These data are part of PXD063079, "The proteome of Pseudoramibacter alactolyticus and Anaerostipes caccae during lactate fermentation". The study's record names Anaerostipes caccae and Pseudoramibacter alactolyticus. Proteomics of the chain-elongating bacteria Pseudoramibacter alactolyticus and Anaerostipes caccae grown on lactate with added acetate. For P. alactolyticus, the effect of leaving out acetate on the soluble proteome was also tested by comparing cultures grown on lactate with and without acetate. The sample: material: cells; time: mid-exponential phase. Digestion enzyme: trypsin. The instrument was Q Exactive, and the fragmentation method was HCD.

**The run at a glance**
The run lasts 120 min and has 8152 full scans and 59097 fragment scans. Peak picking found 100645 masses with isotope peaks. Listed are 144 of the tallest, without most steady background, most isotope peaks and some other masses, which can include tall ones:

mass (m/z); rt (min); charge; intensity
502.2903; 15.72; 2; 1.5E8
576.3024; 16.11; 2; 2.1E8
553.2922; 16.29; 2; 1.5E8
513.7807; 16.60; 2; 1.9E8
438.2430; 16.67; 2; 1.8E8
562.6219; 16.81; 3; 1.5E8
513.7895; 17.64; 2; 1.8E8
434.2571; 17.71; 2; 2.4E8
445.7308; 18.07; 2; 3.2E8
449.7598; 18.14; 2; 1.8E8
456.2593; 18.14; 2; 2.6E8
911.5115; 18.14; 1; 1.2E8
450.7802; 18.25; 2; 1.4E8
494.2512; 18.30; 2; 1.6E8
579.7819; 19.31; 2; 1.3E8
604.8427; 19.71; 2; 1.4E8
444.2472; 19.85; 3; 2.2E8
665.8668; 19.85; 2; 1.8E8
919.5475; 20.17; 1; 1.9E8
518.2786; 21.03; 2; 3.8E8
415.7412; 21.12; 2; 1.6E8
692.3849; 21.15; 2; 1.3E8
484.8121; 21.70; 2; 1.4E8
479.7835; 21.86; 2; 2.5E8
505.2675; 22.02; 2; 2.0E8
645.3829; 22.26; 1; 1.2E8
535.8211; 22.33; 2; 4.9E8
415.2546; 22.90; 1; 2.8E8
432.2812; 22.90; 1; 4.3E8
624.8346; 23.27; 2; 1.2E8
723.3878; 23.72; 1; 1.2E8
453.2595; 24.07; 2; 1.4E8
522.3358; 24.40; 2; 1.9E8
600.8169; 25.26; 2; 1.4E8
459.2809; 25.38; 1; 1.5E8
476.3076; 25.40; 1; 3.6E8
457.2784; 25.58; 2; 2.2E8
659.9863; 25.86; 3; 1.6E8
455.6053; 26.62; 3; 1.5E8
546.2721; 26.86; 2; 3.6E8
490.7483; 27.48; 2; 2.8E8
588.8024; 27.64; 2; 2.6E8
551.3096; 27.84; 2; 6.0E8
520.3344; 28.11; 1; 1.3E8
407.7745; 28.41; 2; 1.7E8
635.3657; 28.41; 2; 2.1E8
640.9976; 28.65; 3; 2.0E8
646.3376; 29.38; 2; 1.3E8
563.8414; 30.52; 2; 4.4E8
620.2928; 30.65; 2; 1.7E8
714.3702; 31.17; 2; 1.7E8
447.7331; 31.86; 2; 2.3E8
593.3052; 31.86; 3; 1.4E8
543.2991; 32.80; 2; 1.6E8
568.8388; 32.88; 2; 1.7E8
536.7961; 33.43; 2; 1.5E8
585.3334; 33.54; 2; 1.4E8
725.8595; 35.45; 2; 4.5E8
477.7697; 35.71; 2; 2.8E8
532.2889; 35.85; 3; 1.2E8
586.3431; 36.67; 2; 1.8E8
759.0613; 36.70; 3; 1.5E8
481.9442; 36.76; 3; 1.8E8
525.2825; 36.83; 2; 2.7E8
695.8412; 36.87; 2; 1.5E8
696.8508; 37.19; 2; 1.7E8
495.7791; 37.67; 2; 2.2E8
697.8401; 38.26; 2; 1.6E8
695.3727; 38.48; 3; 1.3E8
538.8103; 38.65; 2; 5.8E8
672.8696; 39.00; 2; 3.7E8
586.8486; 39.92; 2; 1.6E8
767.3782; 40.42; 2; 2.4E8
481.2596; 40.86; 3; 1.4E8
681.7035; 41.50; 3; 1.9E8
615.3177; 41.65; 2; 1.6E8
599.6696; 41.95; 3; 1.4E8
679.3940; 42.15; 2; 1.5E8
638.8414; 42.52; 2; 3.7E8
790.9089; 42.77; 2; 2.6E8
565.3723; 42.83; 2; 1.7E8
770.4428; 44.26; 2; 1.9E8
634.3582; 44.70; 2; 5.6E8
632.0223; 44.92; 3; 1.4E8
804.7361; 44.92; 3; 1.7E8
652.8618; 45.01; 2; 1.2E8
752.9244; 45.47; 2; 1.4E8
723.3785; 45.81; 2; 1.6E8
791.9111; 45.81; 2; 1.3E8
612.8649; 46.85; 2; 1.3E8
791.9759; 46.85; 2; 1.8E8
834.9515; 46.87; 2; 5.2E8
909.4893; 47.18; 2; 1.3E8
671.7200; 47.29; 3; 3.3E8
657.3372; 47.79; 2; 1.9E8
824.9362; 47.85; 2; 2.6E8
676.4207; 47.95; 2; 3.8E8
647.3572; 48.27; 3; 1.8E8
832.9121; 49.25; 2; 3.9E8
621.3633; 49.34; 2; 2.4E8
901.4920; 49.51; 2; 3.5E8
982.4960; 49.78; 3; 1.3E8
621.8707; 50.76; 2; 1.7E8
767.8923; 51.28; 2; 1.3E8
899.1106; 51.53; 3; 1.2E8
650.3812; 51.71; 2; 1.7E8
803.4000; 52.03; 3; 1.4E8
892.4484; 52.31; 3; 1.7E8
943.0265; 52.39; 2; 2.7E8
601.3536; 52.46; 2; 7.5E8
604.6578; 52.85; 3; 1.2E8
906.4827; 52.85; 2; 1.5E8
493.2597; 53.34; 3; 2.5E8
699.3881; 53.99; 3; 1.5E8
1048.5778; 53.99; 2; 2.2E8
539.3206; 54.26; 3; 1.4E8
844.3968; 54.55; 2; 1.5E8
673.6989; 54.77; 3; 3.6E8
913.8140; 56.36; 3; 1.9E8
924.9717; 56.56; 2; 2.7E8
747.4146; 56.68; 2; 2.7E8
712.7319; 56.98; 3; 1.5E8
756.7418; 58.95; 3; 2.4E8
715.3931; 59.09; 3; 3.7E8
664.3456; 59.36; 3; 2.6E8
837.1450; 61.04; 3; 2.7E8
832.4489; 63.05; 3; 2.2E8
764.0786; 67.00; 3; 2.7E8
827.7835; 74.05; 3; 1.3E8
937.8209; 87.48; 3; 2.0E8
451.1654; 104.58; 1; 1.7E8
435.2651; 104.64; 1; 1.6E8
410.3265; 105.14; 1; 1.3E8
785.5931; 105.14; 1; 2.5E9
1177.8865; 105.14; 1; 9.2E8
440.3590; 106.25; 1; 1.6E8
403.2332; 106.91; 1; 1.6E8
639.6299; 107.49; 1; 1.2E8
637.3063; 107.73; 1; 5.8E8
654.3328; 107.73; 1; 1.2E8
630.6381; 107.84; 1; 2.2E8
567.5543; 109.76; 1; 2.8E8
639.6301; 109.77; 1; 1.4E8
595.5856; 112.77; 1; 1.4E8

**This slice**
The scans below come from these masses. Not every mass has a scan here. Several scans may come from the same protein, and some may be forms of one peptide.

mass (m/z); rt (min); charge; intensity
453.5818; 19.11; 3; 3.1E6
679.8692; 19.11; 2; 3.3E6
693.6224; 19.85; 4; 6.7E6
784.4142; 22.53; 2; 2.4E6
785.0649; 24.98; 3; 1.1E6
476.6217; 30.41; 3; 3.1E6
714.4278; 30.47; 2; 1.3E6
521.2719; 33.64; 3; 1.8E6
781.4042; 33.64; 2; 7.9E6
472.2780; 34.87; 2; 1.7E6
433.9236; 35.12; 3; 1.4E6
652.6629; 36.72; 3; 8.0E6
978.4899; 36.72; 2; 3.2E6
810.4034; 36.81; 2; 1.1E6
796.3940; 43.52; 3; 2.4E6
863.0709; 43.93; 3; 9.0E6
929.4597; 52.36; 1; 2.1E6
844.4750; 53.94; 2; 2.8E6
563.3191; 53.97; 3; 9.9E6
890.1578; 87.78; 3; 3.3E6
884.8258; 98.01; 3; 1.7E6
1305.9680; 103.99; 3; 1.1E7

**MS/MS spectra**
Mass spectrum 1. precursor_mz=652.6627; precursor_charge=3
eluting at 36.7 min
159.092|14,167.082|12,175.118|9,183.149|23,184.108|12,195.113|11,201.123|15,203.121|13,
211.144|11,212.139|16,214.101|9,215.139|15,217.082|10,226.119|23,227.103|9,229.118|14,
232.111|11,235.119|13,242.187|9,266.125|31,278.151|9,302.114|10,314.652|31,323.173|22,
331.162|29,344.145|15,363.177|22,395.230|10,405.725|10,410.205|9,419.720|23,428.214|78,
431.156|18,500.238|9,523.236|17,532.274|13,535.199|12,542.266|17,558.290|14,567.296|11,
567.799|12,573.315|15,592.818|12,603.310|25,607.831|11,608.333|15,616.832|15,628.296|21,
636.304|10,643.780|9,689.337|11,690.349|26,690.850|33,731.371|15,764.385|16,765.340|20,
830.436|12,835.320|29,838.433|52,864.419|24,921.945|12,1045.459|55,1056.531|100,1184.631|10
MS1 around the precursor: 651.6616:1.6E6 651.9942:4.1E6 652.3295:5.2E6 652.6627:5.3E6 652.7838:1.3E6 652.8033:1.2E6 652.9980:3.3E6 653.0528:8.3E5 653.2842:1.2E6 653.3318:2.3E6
Proposed peptide: LDDWELKPEVQAEVER
Match confidence: 99%
Lower-ranked matches: none
Source protein: Trans-2-enoyl-CoA reductase [NADH] (fabV, B0MCC2, Anaerostipes caccae)
Marked peaks: y1 (175.118) | y4 (532.274) | y5 (603.310) | y6 (731.371) | y7 (830.436) | y9 (1056.531) | y10 (1184.631) | y10^2 (592.818) | y15^2 (921.945) | b2 (229.118) | b3 (344.145) | a2 (201.123) | internal EVQA (428.214) | internal DWE (431.156) | W immonium (159.092)

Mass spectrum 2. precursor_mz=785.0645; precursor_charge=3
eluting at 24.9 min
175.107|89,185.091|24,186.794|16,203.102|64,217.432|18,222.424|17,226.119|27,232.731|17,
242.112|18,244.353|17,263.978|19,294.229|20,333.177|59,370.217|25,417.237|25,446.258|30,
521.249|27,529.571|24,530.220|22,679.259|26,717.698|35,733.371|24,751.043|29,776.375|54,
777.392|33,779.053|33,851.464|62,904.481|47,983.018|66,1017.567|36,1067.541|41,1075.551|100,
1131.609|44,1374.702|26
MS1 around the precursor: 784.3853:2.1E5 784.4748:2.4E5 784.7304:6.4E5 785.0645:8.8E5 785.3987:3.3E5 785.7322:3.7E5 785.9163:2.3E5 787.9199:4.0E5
Proposed peptide: TTGEDFTNKNLNLKDNTIGEK isolated at M+1
Match confidence: 90%
Lower-ranked matches: none
Source protein: Trans-2-enoyl-CoA reductase [NADH] (fabV, B0MCC2, Anaerostipes caccae)
Marked peaks: y3 (333.177) | y4 (446.258) | y7 (776.375) | y8 (904.481) | y9 (1017.567) | y10 (1131.609) | y15^2 (851.464) | y19^2 (1075.551) | y20^3 (751.043) | b2 (203.102) | b2-18 (185.091) | b3-18 (242.112) | a2 (175.107) | prec-17^3 (779.053)

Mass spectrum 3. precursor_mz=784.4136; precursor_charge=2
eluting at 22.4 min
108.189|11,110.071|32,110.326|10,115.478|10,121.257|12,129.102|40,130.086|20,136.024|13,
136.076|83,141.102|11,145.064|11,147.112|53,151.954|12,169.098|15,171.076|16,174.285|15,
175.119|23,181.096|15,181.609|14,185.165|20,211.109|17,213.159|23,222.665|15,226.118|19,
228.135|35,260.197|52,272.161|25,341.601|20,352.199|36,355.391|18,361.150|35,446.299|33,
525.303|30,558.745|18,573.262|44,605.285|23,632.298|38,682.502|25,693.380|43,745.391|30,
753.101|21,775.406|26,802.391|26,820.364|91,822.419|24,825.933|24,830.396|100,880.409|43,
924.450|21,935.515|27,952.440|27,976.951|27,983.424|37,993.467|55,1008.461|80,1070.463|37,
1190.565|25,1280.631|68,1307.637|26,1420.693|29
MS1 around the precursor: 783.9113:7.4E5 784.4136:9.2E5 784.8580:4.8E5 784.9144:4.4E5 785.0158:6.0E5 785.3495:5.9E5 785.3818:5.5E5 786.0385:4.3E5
Proposed peptide: RTAEDGTVYQSVLK isolated at M+1
Match confidence: 90%
Lower-ranked matches: none
Source protein: Trans-2-enoyl-CoA reductase [NADH] (fabV, B0MCC2, Anaerostipes caccae)
Marked peaks: y1 (147.112) | y2 (260.197) | y4 (446.299) | b5 (573.262) | b8 (830.396) | b9 (993.467) | b12 (1307.637) | b13 (1420.693) | y1-18 (129.102) | y1-17 (130.086) | b11-18 (1190.565) | prec-17^2 (775.406) | Y immonium (136.076)

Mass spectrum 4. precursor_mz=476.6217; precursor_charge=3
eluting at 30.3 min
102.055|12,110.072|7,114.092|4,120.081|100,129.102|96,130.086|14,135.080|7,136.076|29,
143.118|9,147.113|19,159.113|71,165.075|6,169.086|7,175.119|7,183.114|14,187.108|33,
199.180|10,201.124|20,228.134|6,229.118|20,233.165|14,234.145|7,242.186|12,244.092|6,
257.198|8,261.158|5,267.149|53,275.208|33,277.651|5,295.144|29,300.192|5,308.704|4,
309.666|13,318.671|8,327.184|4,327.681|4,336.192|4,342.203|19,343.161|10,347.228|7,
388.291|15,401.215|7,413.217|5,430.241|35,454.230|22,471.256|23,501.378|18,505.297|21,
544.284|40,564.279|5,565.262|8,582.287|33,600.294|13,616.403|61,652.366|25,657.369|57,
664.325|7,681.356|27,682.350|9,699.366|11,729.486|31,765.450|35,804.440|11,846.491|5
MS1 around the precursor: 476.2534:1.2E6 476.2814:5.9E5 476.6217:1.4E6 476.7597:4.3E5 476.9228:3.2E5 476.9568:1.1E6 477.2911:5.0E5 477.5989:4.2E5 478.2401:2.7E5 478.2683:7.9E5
Proposed peptide: EVKDQVIDLIKK
Match confidence: 99%
Lower-ranked matches: none
Source protein: Trans-2-enoyl-CoA reductase [NADH] (fabV, B0MCC2, Anaerostipes caccae)
Marked peaks: y1 (147.113) | y2 (275.208) | y3 (388.291) | y4 (501.378) | y5 (616.403) | y5^2 (308.704) | y6 (729.486) | b2 (229.118) | b5 (600.294) | b6 (699.366) | y1-18 (129.102) | y1-17 (130.086) | y2-18 (257.198) | y5-17^2 (300.192) | b4-18 (454.230) | b5-18 (582.287) | b6-18 (681.356) | a1 (102.055) | a2 (201.124) | internal IDL (342.203) | internal DQV (343.161) | internal VKDQ (471.256)
Probable co-eluting peptide: FFINPTGR (2+), giving y1 (175.119) | b2 (295.144) | y4 (430.241) | y5 (544.284) | y6 (657.369) | y7 (804.440)

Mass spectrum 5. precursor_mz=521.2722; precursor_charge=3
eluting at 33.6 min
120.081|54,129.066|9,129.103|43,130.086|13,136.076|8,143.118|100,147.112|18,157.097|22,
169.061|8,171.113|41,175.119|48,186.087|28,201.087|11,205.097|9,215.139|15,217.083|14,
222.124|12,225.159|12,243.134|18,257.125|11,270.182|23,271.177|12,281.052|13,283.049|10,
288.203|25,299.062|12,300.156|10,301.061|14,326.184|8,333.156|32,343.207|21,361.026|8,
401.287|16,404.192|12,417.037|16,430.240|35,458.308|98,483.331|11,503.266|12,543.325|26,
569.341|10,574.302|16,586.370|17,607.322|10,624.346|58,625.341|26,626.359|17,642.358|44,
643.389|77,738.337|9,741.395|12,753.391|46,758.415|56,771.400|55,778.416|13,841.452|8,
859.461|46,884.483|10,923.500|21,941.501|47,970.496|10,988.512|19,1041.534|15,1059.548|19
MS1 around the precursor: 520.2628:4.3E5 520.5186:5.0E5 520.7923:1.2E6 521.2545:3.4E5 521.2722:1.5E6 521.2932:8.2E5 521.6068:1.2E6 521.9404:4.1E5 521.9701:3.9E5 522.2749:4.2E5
Proposed peptide: AVFGQAETDGQGLIR
Match confidence: 99%
Lower-ranked matches: none
Source protein: Trans-2-enoyl-CoA reductase [NADH] (fabV, B0MCC2, Anaerostipes caccae)
Marked peaks: y1 (175.119) | y2 (288.203) | y3 (401.287) | y4 (458.308) | y5 (586.370) | y6 (643.389) | y7 (758.415) | y8 (859.461) | y8^2 (430.240) | y9 (988.512) | y10 (1059.548) | b2 (171.113) | b5 (503.266) | b6 (574.302) | y2-17 (271.177) | y5-17 (569.341) | y6-17 (626.359) | y7-17 (741.395) | y8-18 (841.452) | y9-18 (970.496) | y10-18 (1041.534) | a2 (143.118) | internal GQ (186.087) | internal AE (201.087) | internal FG (205.097) | internal TD (217.083) | internal GQA (257.125) | internal FGQ (333.156) | internal FGQA (404.192) | F immonium (120.081)

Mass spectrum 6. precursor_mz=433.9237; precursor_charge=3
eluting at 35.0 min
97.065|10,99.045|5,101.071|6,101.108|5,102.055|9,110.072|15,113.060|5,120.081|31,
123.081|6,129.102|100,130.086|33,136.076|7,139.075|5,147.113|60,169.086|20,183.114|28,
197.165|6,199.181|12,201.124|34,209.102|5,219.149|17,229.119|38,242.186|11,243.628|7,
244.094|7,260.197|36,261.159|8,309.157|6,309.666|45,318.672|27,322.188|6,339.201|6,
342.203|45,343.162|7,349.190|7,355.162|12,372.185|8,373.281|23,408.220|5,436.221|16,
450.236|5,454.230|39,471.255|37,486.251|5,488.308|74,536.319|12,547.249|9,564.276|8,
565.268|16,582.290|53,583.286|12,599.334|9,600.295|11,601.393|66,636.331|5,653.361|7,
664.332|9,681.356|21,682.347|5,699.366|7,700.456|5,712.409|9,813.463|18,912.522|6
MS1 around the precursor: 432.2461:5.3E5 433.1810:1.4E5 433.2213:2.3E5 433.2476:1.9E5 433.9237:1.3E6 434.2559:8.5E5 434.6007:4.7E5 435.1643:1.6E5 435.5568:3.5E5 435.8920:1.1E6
Against scan 4, this peptide measures about 128.09 Da lighter. The peaks in common include scan 4's b2, b5, b6 and y1. Shifted by that mass: scan 4's y3 to 260.197 (y2 here), y4 to 373.281 (y3 here), y5 to 488.308 (y4 here), y6 to 601.393 (y5 here).
Proposed peptide: EVKDQVIDLIK
Match confidence: 99%
Lower-ranked matches: none
Source protein: Trans-2-enoyl-CoA reductase [NADH] (fabV, B0MCC2, Anaerostipes caccae)
Marked peaks: y1 (147.113) | y2 (260.197) | y3 (373.281) | y4 (488.308) | y5 (601.393) | y6 (700.456) | y9^2 (536.319) | b2 (229.119) | b5 (600.295) | b6 (699.366) | y1-18 (129.102) | y1-17 (130.086) | y2-18 (242.186) | b3-18 (339.201) | b4-18 (454.230) | b5-18 (582.290) | b6-18 (681.356) | b6-17 (682.347) | a1 (102.055) | a2 (201.124) | internal DQ (244.094) | internal IDL (342.203) | internal DQV (343.162) | internal KDQ (372.185) | internal VKDQ (471.255) | Q immonium (101.071) | K immonium (101.108)

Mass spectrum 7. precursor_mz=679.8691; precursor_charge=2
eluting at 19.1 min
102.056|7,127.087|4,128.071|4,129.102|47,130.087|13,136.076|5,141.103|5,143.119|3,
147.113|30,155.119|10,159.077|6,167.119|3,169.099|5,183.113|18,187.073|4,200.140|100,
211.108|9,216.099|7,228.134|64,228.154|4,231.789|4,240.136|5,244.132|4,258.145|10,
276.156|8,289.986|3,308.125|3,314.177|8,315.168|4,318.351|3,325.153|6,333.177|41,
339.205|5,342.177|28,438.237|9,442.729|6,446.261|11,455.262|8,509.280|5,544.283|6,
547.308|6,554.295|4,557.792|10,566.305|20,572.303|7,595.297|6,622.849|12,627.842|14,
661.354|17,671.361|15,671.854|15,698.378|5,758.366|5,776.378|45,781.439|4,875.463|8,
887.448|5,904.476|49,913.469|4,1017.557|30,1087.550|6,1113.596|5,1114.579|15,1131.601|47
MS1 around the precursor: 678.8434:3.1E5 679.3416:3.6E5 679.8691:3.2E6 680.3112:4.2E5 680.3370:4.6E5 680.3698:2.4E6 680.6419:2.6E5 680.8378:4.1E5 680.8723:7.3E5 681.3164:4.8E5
Proposed peptide: NLNLKDNTIGEK
Match confidence: 99%
Lower-ranked matches: none
Source protein: Trans-2-enoyl-CoA reductase [NADH] (fabV, B0MCC2, Anaerostipes caccae)
Marked peaks: y1 (147.113) | y2 (276.156) | y3 (333.177) | y4 (446.261) | y5 (547.308) | y6 (661.354) | y7 (776.378) | y8 (904.476) | y9 (1017.557) | y9^2 (509.280) | y10 (1131.601) | y10^2 (566.305) | y11^2 (622.849) | b2 (228.134) | b3 (342.177) | b4 (455.262) | b6 (698.378) | b8 (913.469) | y1-18 (129.102) | y1-17 (130.087) | y2-18 (258.145) | y3-18 (315.168) | y7-18 (758.366) | y8-17 (887.448) | y10-18 (1113.596) | y10-17 (1114.579) | y10-17^2 (557.792) | b2-17 (211.108) | b3-17 (325.153) | b4-17 (438.237) | a2 (200.140) | prec-17^2 (671.361) | internal GE-28 (159.077) | internal GE (187.073) | internal NT (216.099) | E immonium (102.056)

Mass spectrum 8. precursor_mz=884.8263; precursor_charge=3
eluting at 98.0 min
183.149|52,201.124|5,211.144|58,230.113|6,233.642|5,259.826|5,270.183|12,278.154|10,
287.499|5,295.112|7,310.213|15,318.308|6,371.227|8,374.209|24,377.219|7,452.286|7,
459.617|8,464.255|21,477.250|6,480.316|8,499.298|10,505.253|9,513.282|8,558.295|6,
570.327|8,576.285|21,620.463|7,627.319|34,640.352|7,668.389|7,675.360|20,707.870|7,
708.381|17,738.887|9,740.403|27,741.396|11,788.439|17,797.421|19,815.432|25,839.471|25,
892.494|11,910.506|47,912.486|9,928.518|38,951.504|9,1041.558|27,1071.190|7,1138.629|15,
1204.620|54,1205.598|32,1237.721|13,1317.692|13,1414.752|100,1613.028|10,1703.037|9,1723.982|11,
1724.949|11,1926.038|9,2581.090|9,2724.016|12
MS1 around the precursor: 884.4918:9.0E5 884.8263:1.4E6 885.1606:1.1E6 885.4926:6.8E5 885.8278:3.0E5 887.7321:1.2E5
Proposed peptide: GLVTQASSAIPIVPLYMAVLYSVMK isolated at M+1
Match confidence: 99%
Lower-ranked matches: none
Source protein: Trans-2-enoyl-CoA reductase [NADH] (fabV, B0MCC2, Anaerostipes caccae)
Marked peaks: y2 (278.154) | y3 (377.219) | y4 (464.255) | y5 (627.319) | y6 (740.403) | y7 (839.471) | y8 (910.506) | y9 (1041.558) | y10 (1204.620) | y11 (1317.692) | y12 (1414.752) | y12^2 (707.870) | y15 (1723.982) | b3 (270.183) | b4 (371.227) | b6 (570.327) | b9 (815.432) | b10 (928.518) | b12 (1138.629) | b13 (1237.721) | y8-18 (892.494) | b9-18 (797.421) | b17-17 (1724.949) | internal IP-28 (183.149) | internal VT (201.124) | internal IP (211.144) | internal TQ (230.113) | internal YM (295.112) | internal PIV (310.213) | internal PLY (374.209) | internal PLYM (505.253) | internal PLYMA (576.285) | internal PLYMAV (675.360)

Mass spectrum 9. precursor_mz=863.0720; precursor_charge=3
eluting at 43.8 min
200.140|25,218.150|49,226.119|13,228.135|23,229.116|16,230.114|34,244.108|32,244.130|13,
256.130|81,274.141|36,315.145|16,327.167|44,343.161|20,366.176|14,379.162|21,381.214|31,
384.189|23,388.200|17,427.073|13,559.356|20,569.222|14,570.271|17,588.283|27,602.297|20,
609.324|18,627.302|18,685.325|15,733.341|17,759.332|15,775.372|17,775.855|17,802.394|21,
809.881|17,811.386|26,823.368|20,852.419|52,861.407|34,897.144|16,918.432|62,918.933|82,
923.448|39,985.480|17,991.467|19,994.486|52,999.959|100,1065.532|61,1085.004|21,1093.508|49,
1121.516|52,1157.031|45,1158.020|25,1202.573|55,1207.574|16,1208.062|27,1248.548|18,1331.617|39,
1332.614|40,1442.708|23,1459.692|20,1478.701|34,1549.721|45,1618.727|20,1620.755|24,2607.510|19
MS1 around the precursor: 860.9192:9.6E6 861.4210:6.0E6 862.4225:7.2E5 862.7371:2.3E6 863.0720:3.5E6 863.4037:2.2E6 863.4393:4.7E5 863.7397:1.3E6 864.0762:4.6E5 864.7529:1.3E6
Proposed peptide: TATAGWYNTAAFEHAAANEDLYAK isolated at M+1
Match confidence: 99%
Lower-ranked matches: none
Source protein: Trans-2-enoyl-CoA reductase [NADH] (fabV, B0MCC2, Anaerostipes caccae)
Marked peaks: y2 (218.150) | y3 (381.214) | y5 (609.324) | y7 (852.419) | y8 (923.448) | y9 (994.486) | y10 (1065.532) | y11 (1202.573) | y12 (1331.617) | y13 (1478.701) | y14 (1549.721) | y14^2 (775.372) | y15 (1620.755) | y16^2 (861.407) | y17^2 (918.432) | y18^2 (999.959) | y20^2 (1121.516) | y21^2 (1157.031) | y22^2 (1207.574) | b3 (274.141) | b6 (588.283) | y2-18 (200.140) | y18-17^2 (991.467) | b3-18 (256.130) | b4-18 (327.167) | b5-18 (384.189) | b6-18 (570.271) | b7-18 (733.341) | b16-18^2 (823.368) | internal ATA-18 (226.119) | internal TAG (230.114) | internal GW (244.108) | internal ATA (244.130) | internal AGW (315.145) | internal YNT (379.162) | y17^2 iso1 (918.933) | y12 iso1 (1332.614)

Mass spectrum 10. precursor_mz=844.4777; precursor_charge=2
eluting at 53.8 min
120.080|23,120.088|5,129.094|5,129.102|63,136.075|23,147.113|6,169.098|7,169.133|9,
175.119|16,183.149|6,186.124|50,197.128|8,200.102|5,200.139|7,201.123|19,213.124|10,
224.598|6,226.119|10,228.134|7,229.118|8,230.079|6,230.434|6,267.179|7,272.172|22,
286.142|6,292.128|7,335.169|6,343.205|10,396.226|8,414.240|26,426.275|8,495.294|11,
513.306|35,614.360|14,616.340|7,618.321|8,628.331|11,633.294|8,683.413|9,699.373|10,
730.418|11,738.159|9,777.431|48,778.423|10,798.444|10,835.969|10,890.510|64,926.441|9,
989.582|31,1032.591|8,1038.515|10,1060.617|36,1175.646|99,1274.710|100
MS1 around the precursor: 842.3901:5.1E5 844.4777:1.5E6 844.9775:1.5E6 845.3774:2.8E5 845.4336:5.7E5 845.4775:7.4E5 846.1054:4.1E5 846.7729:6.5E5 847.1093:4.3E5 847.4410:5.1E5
Proposed peptide: DLGKVDAVIYSLAAPR
Match confidence: 99%
Lower-ranked matches: none
Source protein: Trans-2-enoyl-CoA reductase [NADH] (fabV, B0MCC2, Anaerostipes caccae)
Marked peaks: y1 (175.119) | y2 (272.172) | y3 (343.205) | y6 (614.360) | y7 (777.431) | y8 (890.510) | y9 (989.582) | y9^2 (495.294) | y10 (1060.617) | y11 (1175.646) | y14^2 (730.418) | b2 (229.118) | b3 (286.142) | b4 (414.240) | b5 (513.306) | b6 (628.331) | b7 (699.373) | b8 (798.444) | b12 (1274.710) | b4-18 (396.226) | a2 (201.123) | prec-17^2 (835.969) | internal AP (169.098) | internal GK (186.124) | Y immonium (136.075)

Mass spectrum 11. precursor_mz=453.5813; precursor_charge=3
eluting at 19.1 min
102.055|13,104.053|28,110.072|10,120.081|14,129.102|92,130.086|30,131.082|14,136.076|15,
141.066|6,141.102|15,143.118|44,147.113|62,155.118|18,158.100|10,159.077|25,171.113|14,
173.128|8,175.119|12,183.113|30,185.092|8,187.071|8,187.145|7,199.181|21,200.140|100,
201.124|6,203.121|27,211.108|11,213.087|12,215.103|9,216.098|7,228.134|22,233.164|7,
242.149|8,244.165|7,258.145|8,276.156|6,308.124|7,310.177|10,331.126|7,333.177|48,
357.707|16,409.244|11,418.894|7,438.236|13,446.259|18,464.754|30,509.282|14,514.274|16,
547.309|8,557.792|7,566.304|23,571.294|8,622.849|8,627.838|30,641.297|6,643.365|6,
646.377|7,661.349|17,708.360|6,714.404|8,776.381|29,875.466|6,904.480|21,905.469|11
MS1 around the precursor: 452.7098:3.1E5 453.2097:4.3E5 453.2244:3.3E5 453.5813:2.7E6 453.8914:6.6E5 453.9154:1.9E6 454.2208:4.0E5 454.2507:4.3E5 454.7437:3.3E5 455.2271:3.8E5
Same neutral mass as scan 7, at another charge and at about the same time. Recurring here: that scan's y4, y5, y6, y7, y8, y9^2, y10^2 and y11^2.
Proposed peptide: NLNLKDNTIGEK
Match confidence: 99%
Lower-ranked matches: none
Source protein: Trans-2-enoyl-CoA reductase [NADH] (fabV, B0MCC2, Anaerostipes caccae)
Marked peaks: y1 (147.113) | y2 (276.156) | y3 (333.177) | y4 (446.259) | y5 (547.309) | y6 (661.349) | y7 (776.381) | y8 (904.480) | y9^2 (509.282) | y10^2 (566.304) | y11^2 (622.849) | b2 (228.134) | y1-18 (129.102) | y1-17 (130.086) | y2-18 (258.145) | y10-17^2 (557.792) | b2-17 (211.108) | b4-17 (438.236) | a2 (200.140) | internal DNT (331.126) | E immonium (102.055)

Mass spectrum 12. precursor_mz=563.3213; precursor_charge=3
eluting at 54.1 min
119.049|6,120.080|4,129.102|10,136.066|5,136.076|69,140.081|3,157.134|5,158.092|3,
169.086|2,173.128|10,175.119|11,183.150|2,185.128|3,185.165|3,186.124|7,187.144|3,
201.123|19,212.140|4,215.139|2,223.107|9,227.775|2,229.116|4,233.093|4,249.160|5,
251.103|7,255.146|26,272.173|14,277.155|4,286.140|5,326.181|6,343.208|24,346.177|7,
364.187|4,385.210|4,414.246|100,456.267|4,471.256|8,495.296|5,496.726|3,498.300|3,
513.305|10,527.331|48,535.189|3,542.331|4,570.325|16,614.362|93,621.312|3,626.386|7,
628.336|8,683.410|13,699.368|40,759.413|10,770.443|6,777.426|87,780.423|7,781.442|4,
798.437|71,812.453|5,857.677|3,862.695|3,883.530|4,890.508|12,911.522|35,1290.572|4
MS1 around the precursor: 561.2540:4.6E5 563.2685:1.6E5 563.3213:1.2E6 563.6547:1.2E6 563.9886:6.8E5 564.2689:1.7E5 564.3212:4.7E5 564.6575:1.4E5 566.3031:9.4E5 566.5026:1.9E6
The same neutral mass as scan 10, at another charge and at about the same time. The peaks in common include scan 10's b8, y1, y2, y3, y6, y7, y8 and y9^2.
Proposed peptide: DLGKVDAVIYSLAAPR
Match confidence: 99%
Lower-ranked matches: none
Source protein: Trans-2-enoyl-CoA reductase [NADH] (fabV, B0MCC2, Anaerostipes caccae)
Marked peaks: y1 (175.119) | y2 (272.173) | y3 (343.208) | y4 (414.246) | y5 (527.331) | y6 (614.362) | y7 (777.426) | y8 (890.508) | y9^2 (495.296) | b2 (229.116) | b3 (286.140) | b5 (513.305) | b6 (628.336) | b7 (699.368) | b8 (798.437) | b9 (911.522) | b9^2 (456.267) | y1-17 (158.092) | y2-17 (255.146) | y3-17 (326.181) | y7-18 (759.413) | b8-18 (780.423) | a2 (201.123) | a8 (770.443) | a9 (883.530) | internal LA-28 (157.134) | internal LA (185.128) | internal GK (186.124) | internal YS-28 (223.107) | internal YS-18 (233.093) | internal IY-28 (249.160) | internal YS (251.103) | internal IY (277.155) | internal IYS-18 (346.177) | internal IYS (364.187) | internal VDAV (385.210) | Y immonium (136.076)

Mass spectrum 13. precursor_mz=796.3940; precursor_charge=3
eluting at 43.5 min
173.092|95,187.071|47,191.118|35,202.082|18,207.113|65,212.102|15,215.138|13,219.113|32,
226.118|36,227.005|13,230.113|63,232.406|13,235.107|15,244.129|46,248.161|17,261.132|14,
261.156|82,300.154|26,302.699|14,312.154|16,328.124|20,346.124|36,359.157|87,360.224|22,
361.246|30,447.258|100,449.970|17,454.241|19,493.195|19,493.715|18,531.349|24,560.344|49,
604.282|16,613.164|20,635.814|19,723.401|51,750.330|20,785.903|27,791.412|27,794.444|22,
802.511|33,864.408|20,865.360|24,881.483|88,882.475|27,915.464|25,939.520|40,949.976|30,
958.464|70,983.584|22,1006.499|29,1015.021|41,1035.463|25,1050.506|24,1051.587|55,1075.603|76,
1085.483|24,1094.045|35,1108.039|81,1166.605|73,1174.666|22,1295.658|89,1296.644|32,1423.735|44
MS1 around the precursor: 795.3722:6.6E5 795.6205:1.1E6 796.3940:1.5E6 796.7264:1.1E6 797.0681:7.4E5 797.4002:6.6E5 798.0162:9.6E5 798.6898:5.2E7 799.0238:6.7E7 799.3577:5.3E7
Proposed peptide: TAGEISEEFKEN(deam)GISAYISVNK
Match confidence: 99%
Lower-ranked matches: none
Source protein: Trans-2-enoyl-CoA reductase [NADH] (fabV, B0MCC2, Anaerostipes caccae)
Marked peaks: y2 (261.156) | y3 (360.224) | y4 (447.258) | y5 (560.344) | y6 (723.401) | y7 (794.444) | y8 (881.483) | y10 (1051.587) | y11 (1166.605) | y12 (1295.658) | y13 (1423.735) | y14^2 (785.903) | y17^2 (958.464) | y18^2 (1015.021) | y20^2 (1108.039) | b2 (173.092) | b3 (230.113) | b4 (359.157) | y2-17 (244.129) | y18-17^2 (1006.499) | b3-18 (212.102) | internal GE (187.071) | internal AY-28 (207.113) | internal AY (235.107) | internal GEI (300.154) | internal SEE (346.124) | internal SEEF (493.195)

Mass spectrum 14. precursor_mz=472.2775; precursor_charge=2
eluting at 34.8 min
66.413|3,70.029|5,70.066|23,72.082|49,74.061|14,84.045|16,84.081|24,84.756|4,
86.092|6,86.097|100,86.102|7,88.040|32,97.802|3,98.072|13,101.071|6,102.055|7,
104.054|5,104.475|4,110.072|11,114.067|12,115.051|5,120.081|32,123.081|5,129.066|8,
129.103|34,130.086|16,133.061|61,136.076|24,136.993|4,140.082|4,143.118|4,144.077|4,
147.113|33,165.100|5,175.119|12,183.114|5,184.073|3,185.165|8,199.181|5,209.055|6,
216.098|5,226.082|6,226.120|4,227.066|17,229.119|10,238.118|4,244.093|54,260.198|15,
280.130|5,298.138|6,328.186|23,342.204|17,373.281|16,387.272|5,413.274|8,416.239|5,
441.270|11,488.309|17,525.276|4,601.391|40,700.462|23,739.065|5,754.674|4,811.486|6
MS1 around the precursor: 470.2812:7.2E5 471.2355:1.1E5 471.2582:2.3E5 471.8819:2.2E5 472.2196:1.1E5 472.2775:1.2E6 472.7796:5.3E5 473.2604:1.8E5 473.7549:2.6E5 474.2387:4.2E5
Against scan 6, the neutral mass is about 356.21 Da lighter. Shared peaks include that scan's y1, y2, y3, y4, y5 and y6. Moved by the same mass: that scan's b5 to 244.093 (b2 here).
Proposed peptide: DQVIDLIK
Match confidence: 99%
Lower-ranked matches: none
Source protein: Trans-2-enoyl-CoA reductase [NADH] (fabV, B0MCC2, Anaerostipes caccae)
Marked peaks: y1 (147.113) | y2 (260.198) | y3 (373.281) | y4 (488.309) | y5 (601.391) | y6 (700.462) | b2 (244.093) | y1-18 (129.103) | y1-17 (130.086) | y7-17 (811.486) | b2-18 (226.082) | b2-17 (227.066) | a1 (88.040) | a2 (216.098) | internal ID (229.119) | internal VID (328.186) | internal IDL (342.204) | internal VIDL (441.270) | V immonium (72.082) | Q-17 immonium (84.045) | K-17 immonium (84.081) | L/I immonium (86.097) | Q immonium (101.071)

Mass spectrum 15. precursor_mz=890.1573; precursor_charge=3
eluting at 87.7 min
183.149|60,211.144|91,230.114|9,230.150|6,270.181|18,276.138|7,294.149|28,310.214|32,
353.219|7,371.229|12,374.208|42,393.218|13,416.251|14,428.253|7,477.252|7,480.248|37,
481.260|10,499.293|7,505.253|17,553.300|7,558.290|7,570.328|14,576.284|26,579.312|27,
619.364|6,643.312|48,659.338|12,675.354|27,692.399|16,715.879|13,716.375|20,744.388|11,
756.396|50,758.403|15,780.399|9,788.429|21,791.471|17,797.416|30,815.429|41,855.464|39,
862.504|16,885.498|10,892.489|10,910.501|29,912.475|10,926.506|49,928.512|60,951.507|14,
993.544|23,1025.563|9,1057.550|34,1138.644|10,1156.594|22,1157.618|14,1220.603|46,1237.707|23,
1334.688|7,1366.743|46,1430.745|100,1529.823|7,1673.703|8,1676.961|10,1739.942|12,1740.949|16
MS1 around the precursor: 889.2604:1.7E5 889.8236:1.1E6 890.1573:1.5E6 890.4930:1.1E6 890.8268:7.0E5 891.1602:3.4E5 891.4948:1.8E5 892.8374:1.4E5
Proposed peptide: GLVTQASSAIPIVPLYMAVLYSVM(ox)K isolated at M+1
Match confidence: 99%
Lower-ranked matches: none
Source protein: Trans-2-enoyl-CoA reductase [NADH] (fabV, B0MCC2, Anaerostipes caccae)
Marked peaks: y2 (294.149) | y3 (393.218) | y4 (480.248) | y5 (643.312) | y6 (756.396) | y7 (855.464) | y8 (926.506) | y9 (1057.550) | y10 (1220.603) | y12 (1430.745) | y12^2 (715.879) | y13 (1529.823) | y15 (1739.942) | b3 (270.181) | b4 (371.229) | b5 (499.293) | b6 (570.328) | b8 (744.388) | b9 (815.429) | b10 (928.512) | b11 (1025.563) | b12 (1138.644) | b13 (1237.707) | y2-64 (230.150) | y2-18 (276.138) | y4-64 (416.251) | y5-64 (579.312) | y6-64 (692.399) | y7-64 (791.471) | y8-64 (862.504) | y9-64 (993.544) | y12-64 (1366.743) | b4-18 (353.219) | b6-17 (553.300) | b9-18 (797.416) | b10-18 (910.501) | internal IP-28 (183.149) | internal IP (211.144) | internal TQ (230.114) | internal PIV (310.214) | internal PLY (374.208) | internal PLYMA (576.284) | internal PLYMAV (675.354) | y12^2 iso1 (716.375) | y15 iso1 (1740.949)

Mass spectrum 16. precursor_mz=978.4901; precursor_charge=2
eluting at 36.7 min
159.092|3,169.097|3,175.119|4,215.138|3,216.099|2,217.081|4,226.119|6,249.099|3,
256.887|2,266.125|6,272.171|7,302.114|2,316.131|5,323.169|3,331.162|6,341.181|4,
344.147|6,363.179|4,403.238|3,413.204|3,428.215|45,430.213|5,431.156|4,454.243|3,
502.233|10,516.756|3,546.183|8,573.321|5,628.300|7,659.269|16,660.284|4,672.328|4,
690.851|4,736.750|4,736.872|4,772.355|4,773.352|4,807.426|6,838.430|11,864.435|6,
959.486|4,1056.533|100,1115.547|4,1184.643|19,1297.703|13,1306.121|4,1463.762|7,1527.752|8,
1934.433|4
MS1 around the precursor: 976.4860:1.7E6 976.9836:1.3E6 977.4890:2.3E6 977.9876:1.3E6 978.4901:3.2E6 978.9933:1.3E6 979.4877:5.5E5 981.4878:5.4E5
The same neutral mass as scan 1, in a different charge state and at about the same time. Shared peaks include that scan's b3, y1, y9 and y10.
Proposed peptide: LDDWELKPEVQAEVER
Match confidence: 99%
Lower-ranked matches: none
Source protein: Trans-2-enoyl-CoA reductase [NADH] (fabV, B0MCC2, Anaerostipes caccae)
Marked peaks: y1 (175.119) | y3 (403.238) | y8 (959.486) | y9 (1056.533) | y10 (1184.643) | y11 (1297.703) | y14^2 (864.435) | b3 (344.147) | b5 (659.269) | b6 (772.355) | internal DW (302.114) | internal WE (316.131) | internal EVQA (428.215) | internal DWE (431.156) | internal DDWE (546.183) | W immonium (159.092)

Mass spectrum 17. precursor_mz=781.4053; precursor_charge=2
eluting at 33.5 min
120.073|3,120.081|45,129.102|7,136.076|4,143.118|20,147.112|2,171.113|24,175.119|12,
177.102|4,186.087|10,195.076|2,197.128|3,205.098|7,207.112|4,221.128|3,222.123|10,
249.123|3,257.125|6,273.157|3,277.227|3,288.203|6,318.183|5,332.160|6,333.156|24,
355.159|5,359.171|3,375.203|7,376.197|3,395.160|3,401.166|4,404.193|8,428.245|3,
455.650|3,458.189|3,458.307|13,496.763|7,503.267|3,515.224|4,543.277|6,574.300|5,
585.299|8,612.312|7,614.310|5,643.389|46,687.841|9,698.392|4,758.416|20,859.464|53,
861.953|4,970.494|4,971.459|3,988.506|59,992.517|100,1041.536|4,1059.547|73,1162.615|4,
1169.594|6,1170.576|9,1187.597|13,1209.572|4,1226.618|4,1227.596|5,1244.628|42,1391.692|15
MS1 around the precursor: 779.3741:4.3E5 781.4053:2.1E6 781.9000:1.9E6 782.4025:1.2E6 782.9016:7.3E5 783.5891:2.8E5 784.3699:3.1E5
Same neutral mass as scan 5, in a different charge state and at about the same time. Shared peaks include scan 5's y1, y2, y4, y6, y7, y8, y9 and y10.
Proposed peptide: AVFGQAETDGQGLIR
Match confidence: 99%
Lower-ranked matches: none
Source protein: Trans-2-enoyl-CoA reductase [NADH] (fabV, B0MCC2, Anaerostipes caccae)
Marked peaks: y1 (175.119) | y2 (288.203) | y4 (458.307) | y6 (643.389) | y7 (758.416) | y8 (859.464) | y9 (988.506) | y10 (1059.547) | y11 (1187.597) | y12 (1244.628) | y13 (1391.692) | b2 (171.113) | b3 (318.183) | b4 (375.203) | b5 (503.267) | b6 (574.300) | y9-18 (970.494) | y10-18 (1041.536) | y11-18 (1169.594) | y11-17 (1170.576) | y11-18^2 (585.299) | y12-18 (1226.618) | y12-17 (1227.596) | y13-17^2 (687.841) | a2 (143.118) | internal FG-28 (177.102) | internal GQ (186.087) | internal FG (205.098) | internal GQA (257.125) | internal FGQ (333.156) | internal FGQA (404.193) | F immonium (120.081)

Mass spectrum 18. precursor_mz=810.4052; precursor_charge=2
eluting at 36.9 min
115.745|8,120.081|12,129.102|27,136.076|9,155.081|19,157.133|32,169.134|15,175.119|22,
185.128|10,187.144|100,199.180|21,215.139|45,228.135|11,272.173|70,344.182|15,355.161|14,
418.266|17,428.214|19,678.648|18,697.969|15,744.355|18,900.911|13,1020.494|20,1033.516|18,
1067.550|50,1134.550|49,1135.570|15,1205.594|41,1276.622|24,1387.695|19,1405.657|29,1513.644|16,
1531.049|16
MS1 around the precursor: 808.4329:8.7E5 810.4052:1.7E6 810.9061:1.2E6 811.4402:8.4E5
Proposed peptide: TIEAATEEEVEATVK
Match confidence: 90%
Lower-ranked matches: none
Source protein: Trans-2-enoyl-CoA reductase [NADH] (fabV, B0MCC2, Anaerostipes caccae)
Marked peaks: y4 (418.266) | y9 (1033.516) | y10 (1134.550) | y11 (1205.594) | y12 (1276.622) | y13 (1405.657) | b2 (215.139) | b3 (344.182) | y1-18 (129.102) | a2 (187.144)

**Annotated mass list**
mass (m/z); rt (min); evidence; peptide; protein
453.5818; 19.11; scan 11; NLNLKDNTIGEK; fabV
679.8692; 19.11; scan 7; NLNLKDNTIGEK; fabV
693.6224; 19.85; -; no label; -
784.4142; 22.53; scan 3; RTAEDGTVYQSVLK isolated at M+1; fabV
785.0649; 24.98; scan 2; TTGEDFTNKNLNLKDNTIGEK isolated at M+1; fabV
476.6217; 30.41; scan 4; EVKDQVIDLIKK; fabV
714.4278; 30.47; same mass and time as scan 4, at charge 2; EVKDQVIDLIKK; fabV
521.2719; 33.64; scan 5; AVFGQAETDGQGLIR; fabV
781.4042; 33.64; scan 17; AVFGQAETDGQGLIR; fabV
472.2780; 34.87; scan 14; DQVIDLIK; fabV
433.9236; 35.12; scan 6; EVKDQVIDLIK; fabV
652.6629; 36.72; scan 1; LDDWELKPEVQAEVER; fabV
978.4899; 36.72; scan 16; LDDWELKPEVQAEVER; fabV
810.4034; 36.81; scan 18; TIEAATEEEVEATVK; fabV
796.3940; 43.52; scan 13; TAGEISEEFKEN(deam)GISAYISVNK; fabV
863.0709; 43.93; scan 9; TATAGWYNTAAFEHAAANEDLYAK isolated at M+1; fabV
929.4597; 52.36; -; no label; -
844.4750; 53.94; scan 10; DLGKVDAVIYSLAAPR; fabV
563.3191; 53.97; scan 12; DLGKVDAVIYSLAAPR; fabV
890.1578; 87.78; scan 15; GLVTQASSAIPIVPLYMAVLYSVM(ox)K isolated at M+1; fabV
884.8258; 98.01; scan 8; GLVTQASSAIPIVPLYMAVLYSVMK isolated at M+1; fabV
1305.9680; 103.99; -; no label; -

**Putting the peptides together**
- Scans 1, 2, 3, 4, 5, 6, 7, 8, 9, 10, 11, 12, 13, 14, 15, 16, 17 and 18: 13 peptides of Trans-2-enoyl-CoA reductase [NADH] (fabV, B0MCC2, Anaerostipes caccae). These scans cover residues 83-106, 116-193, 249-295 and 315-345 of its 398 residues.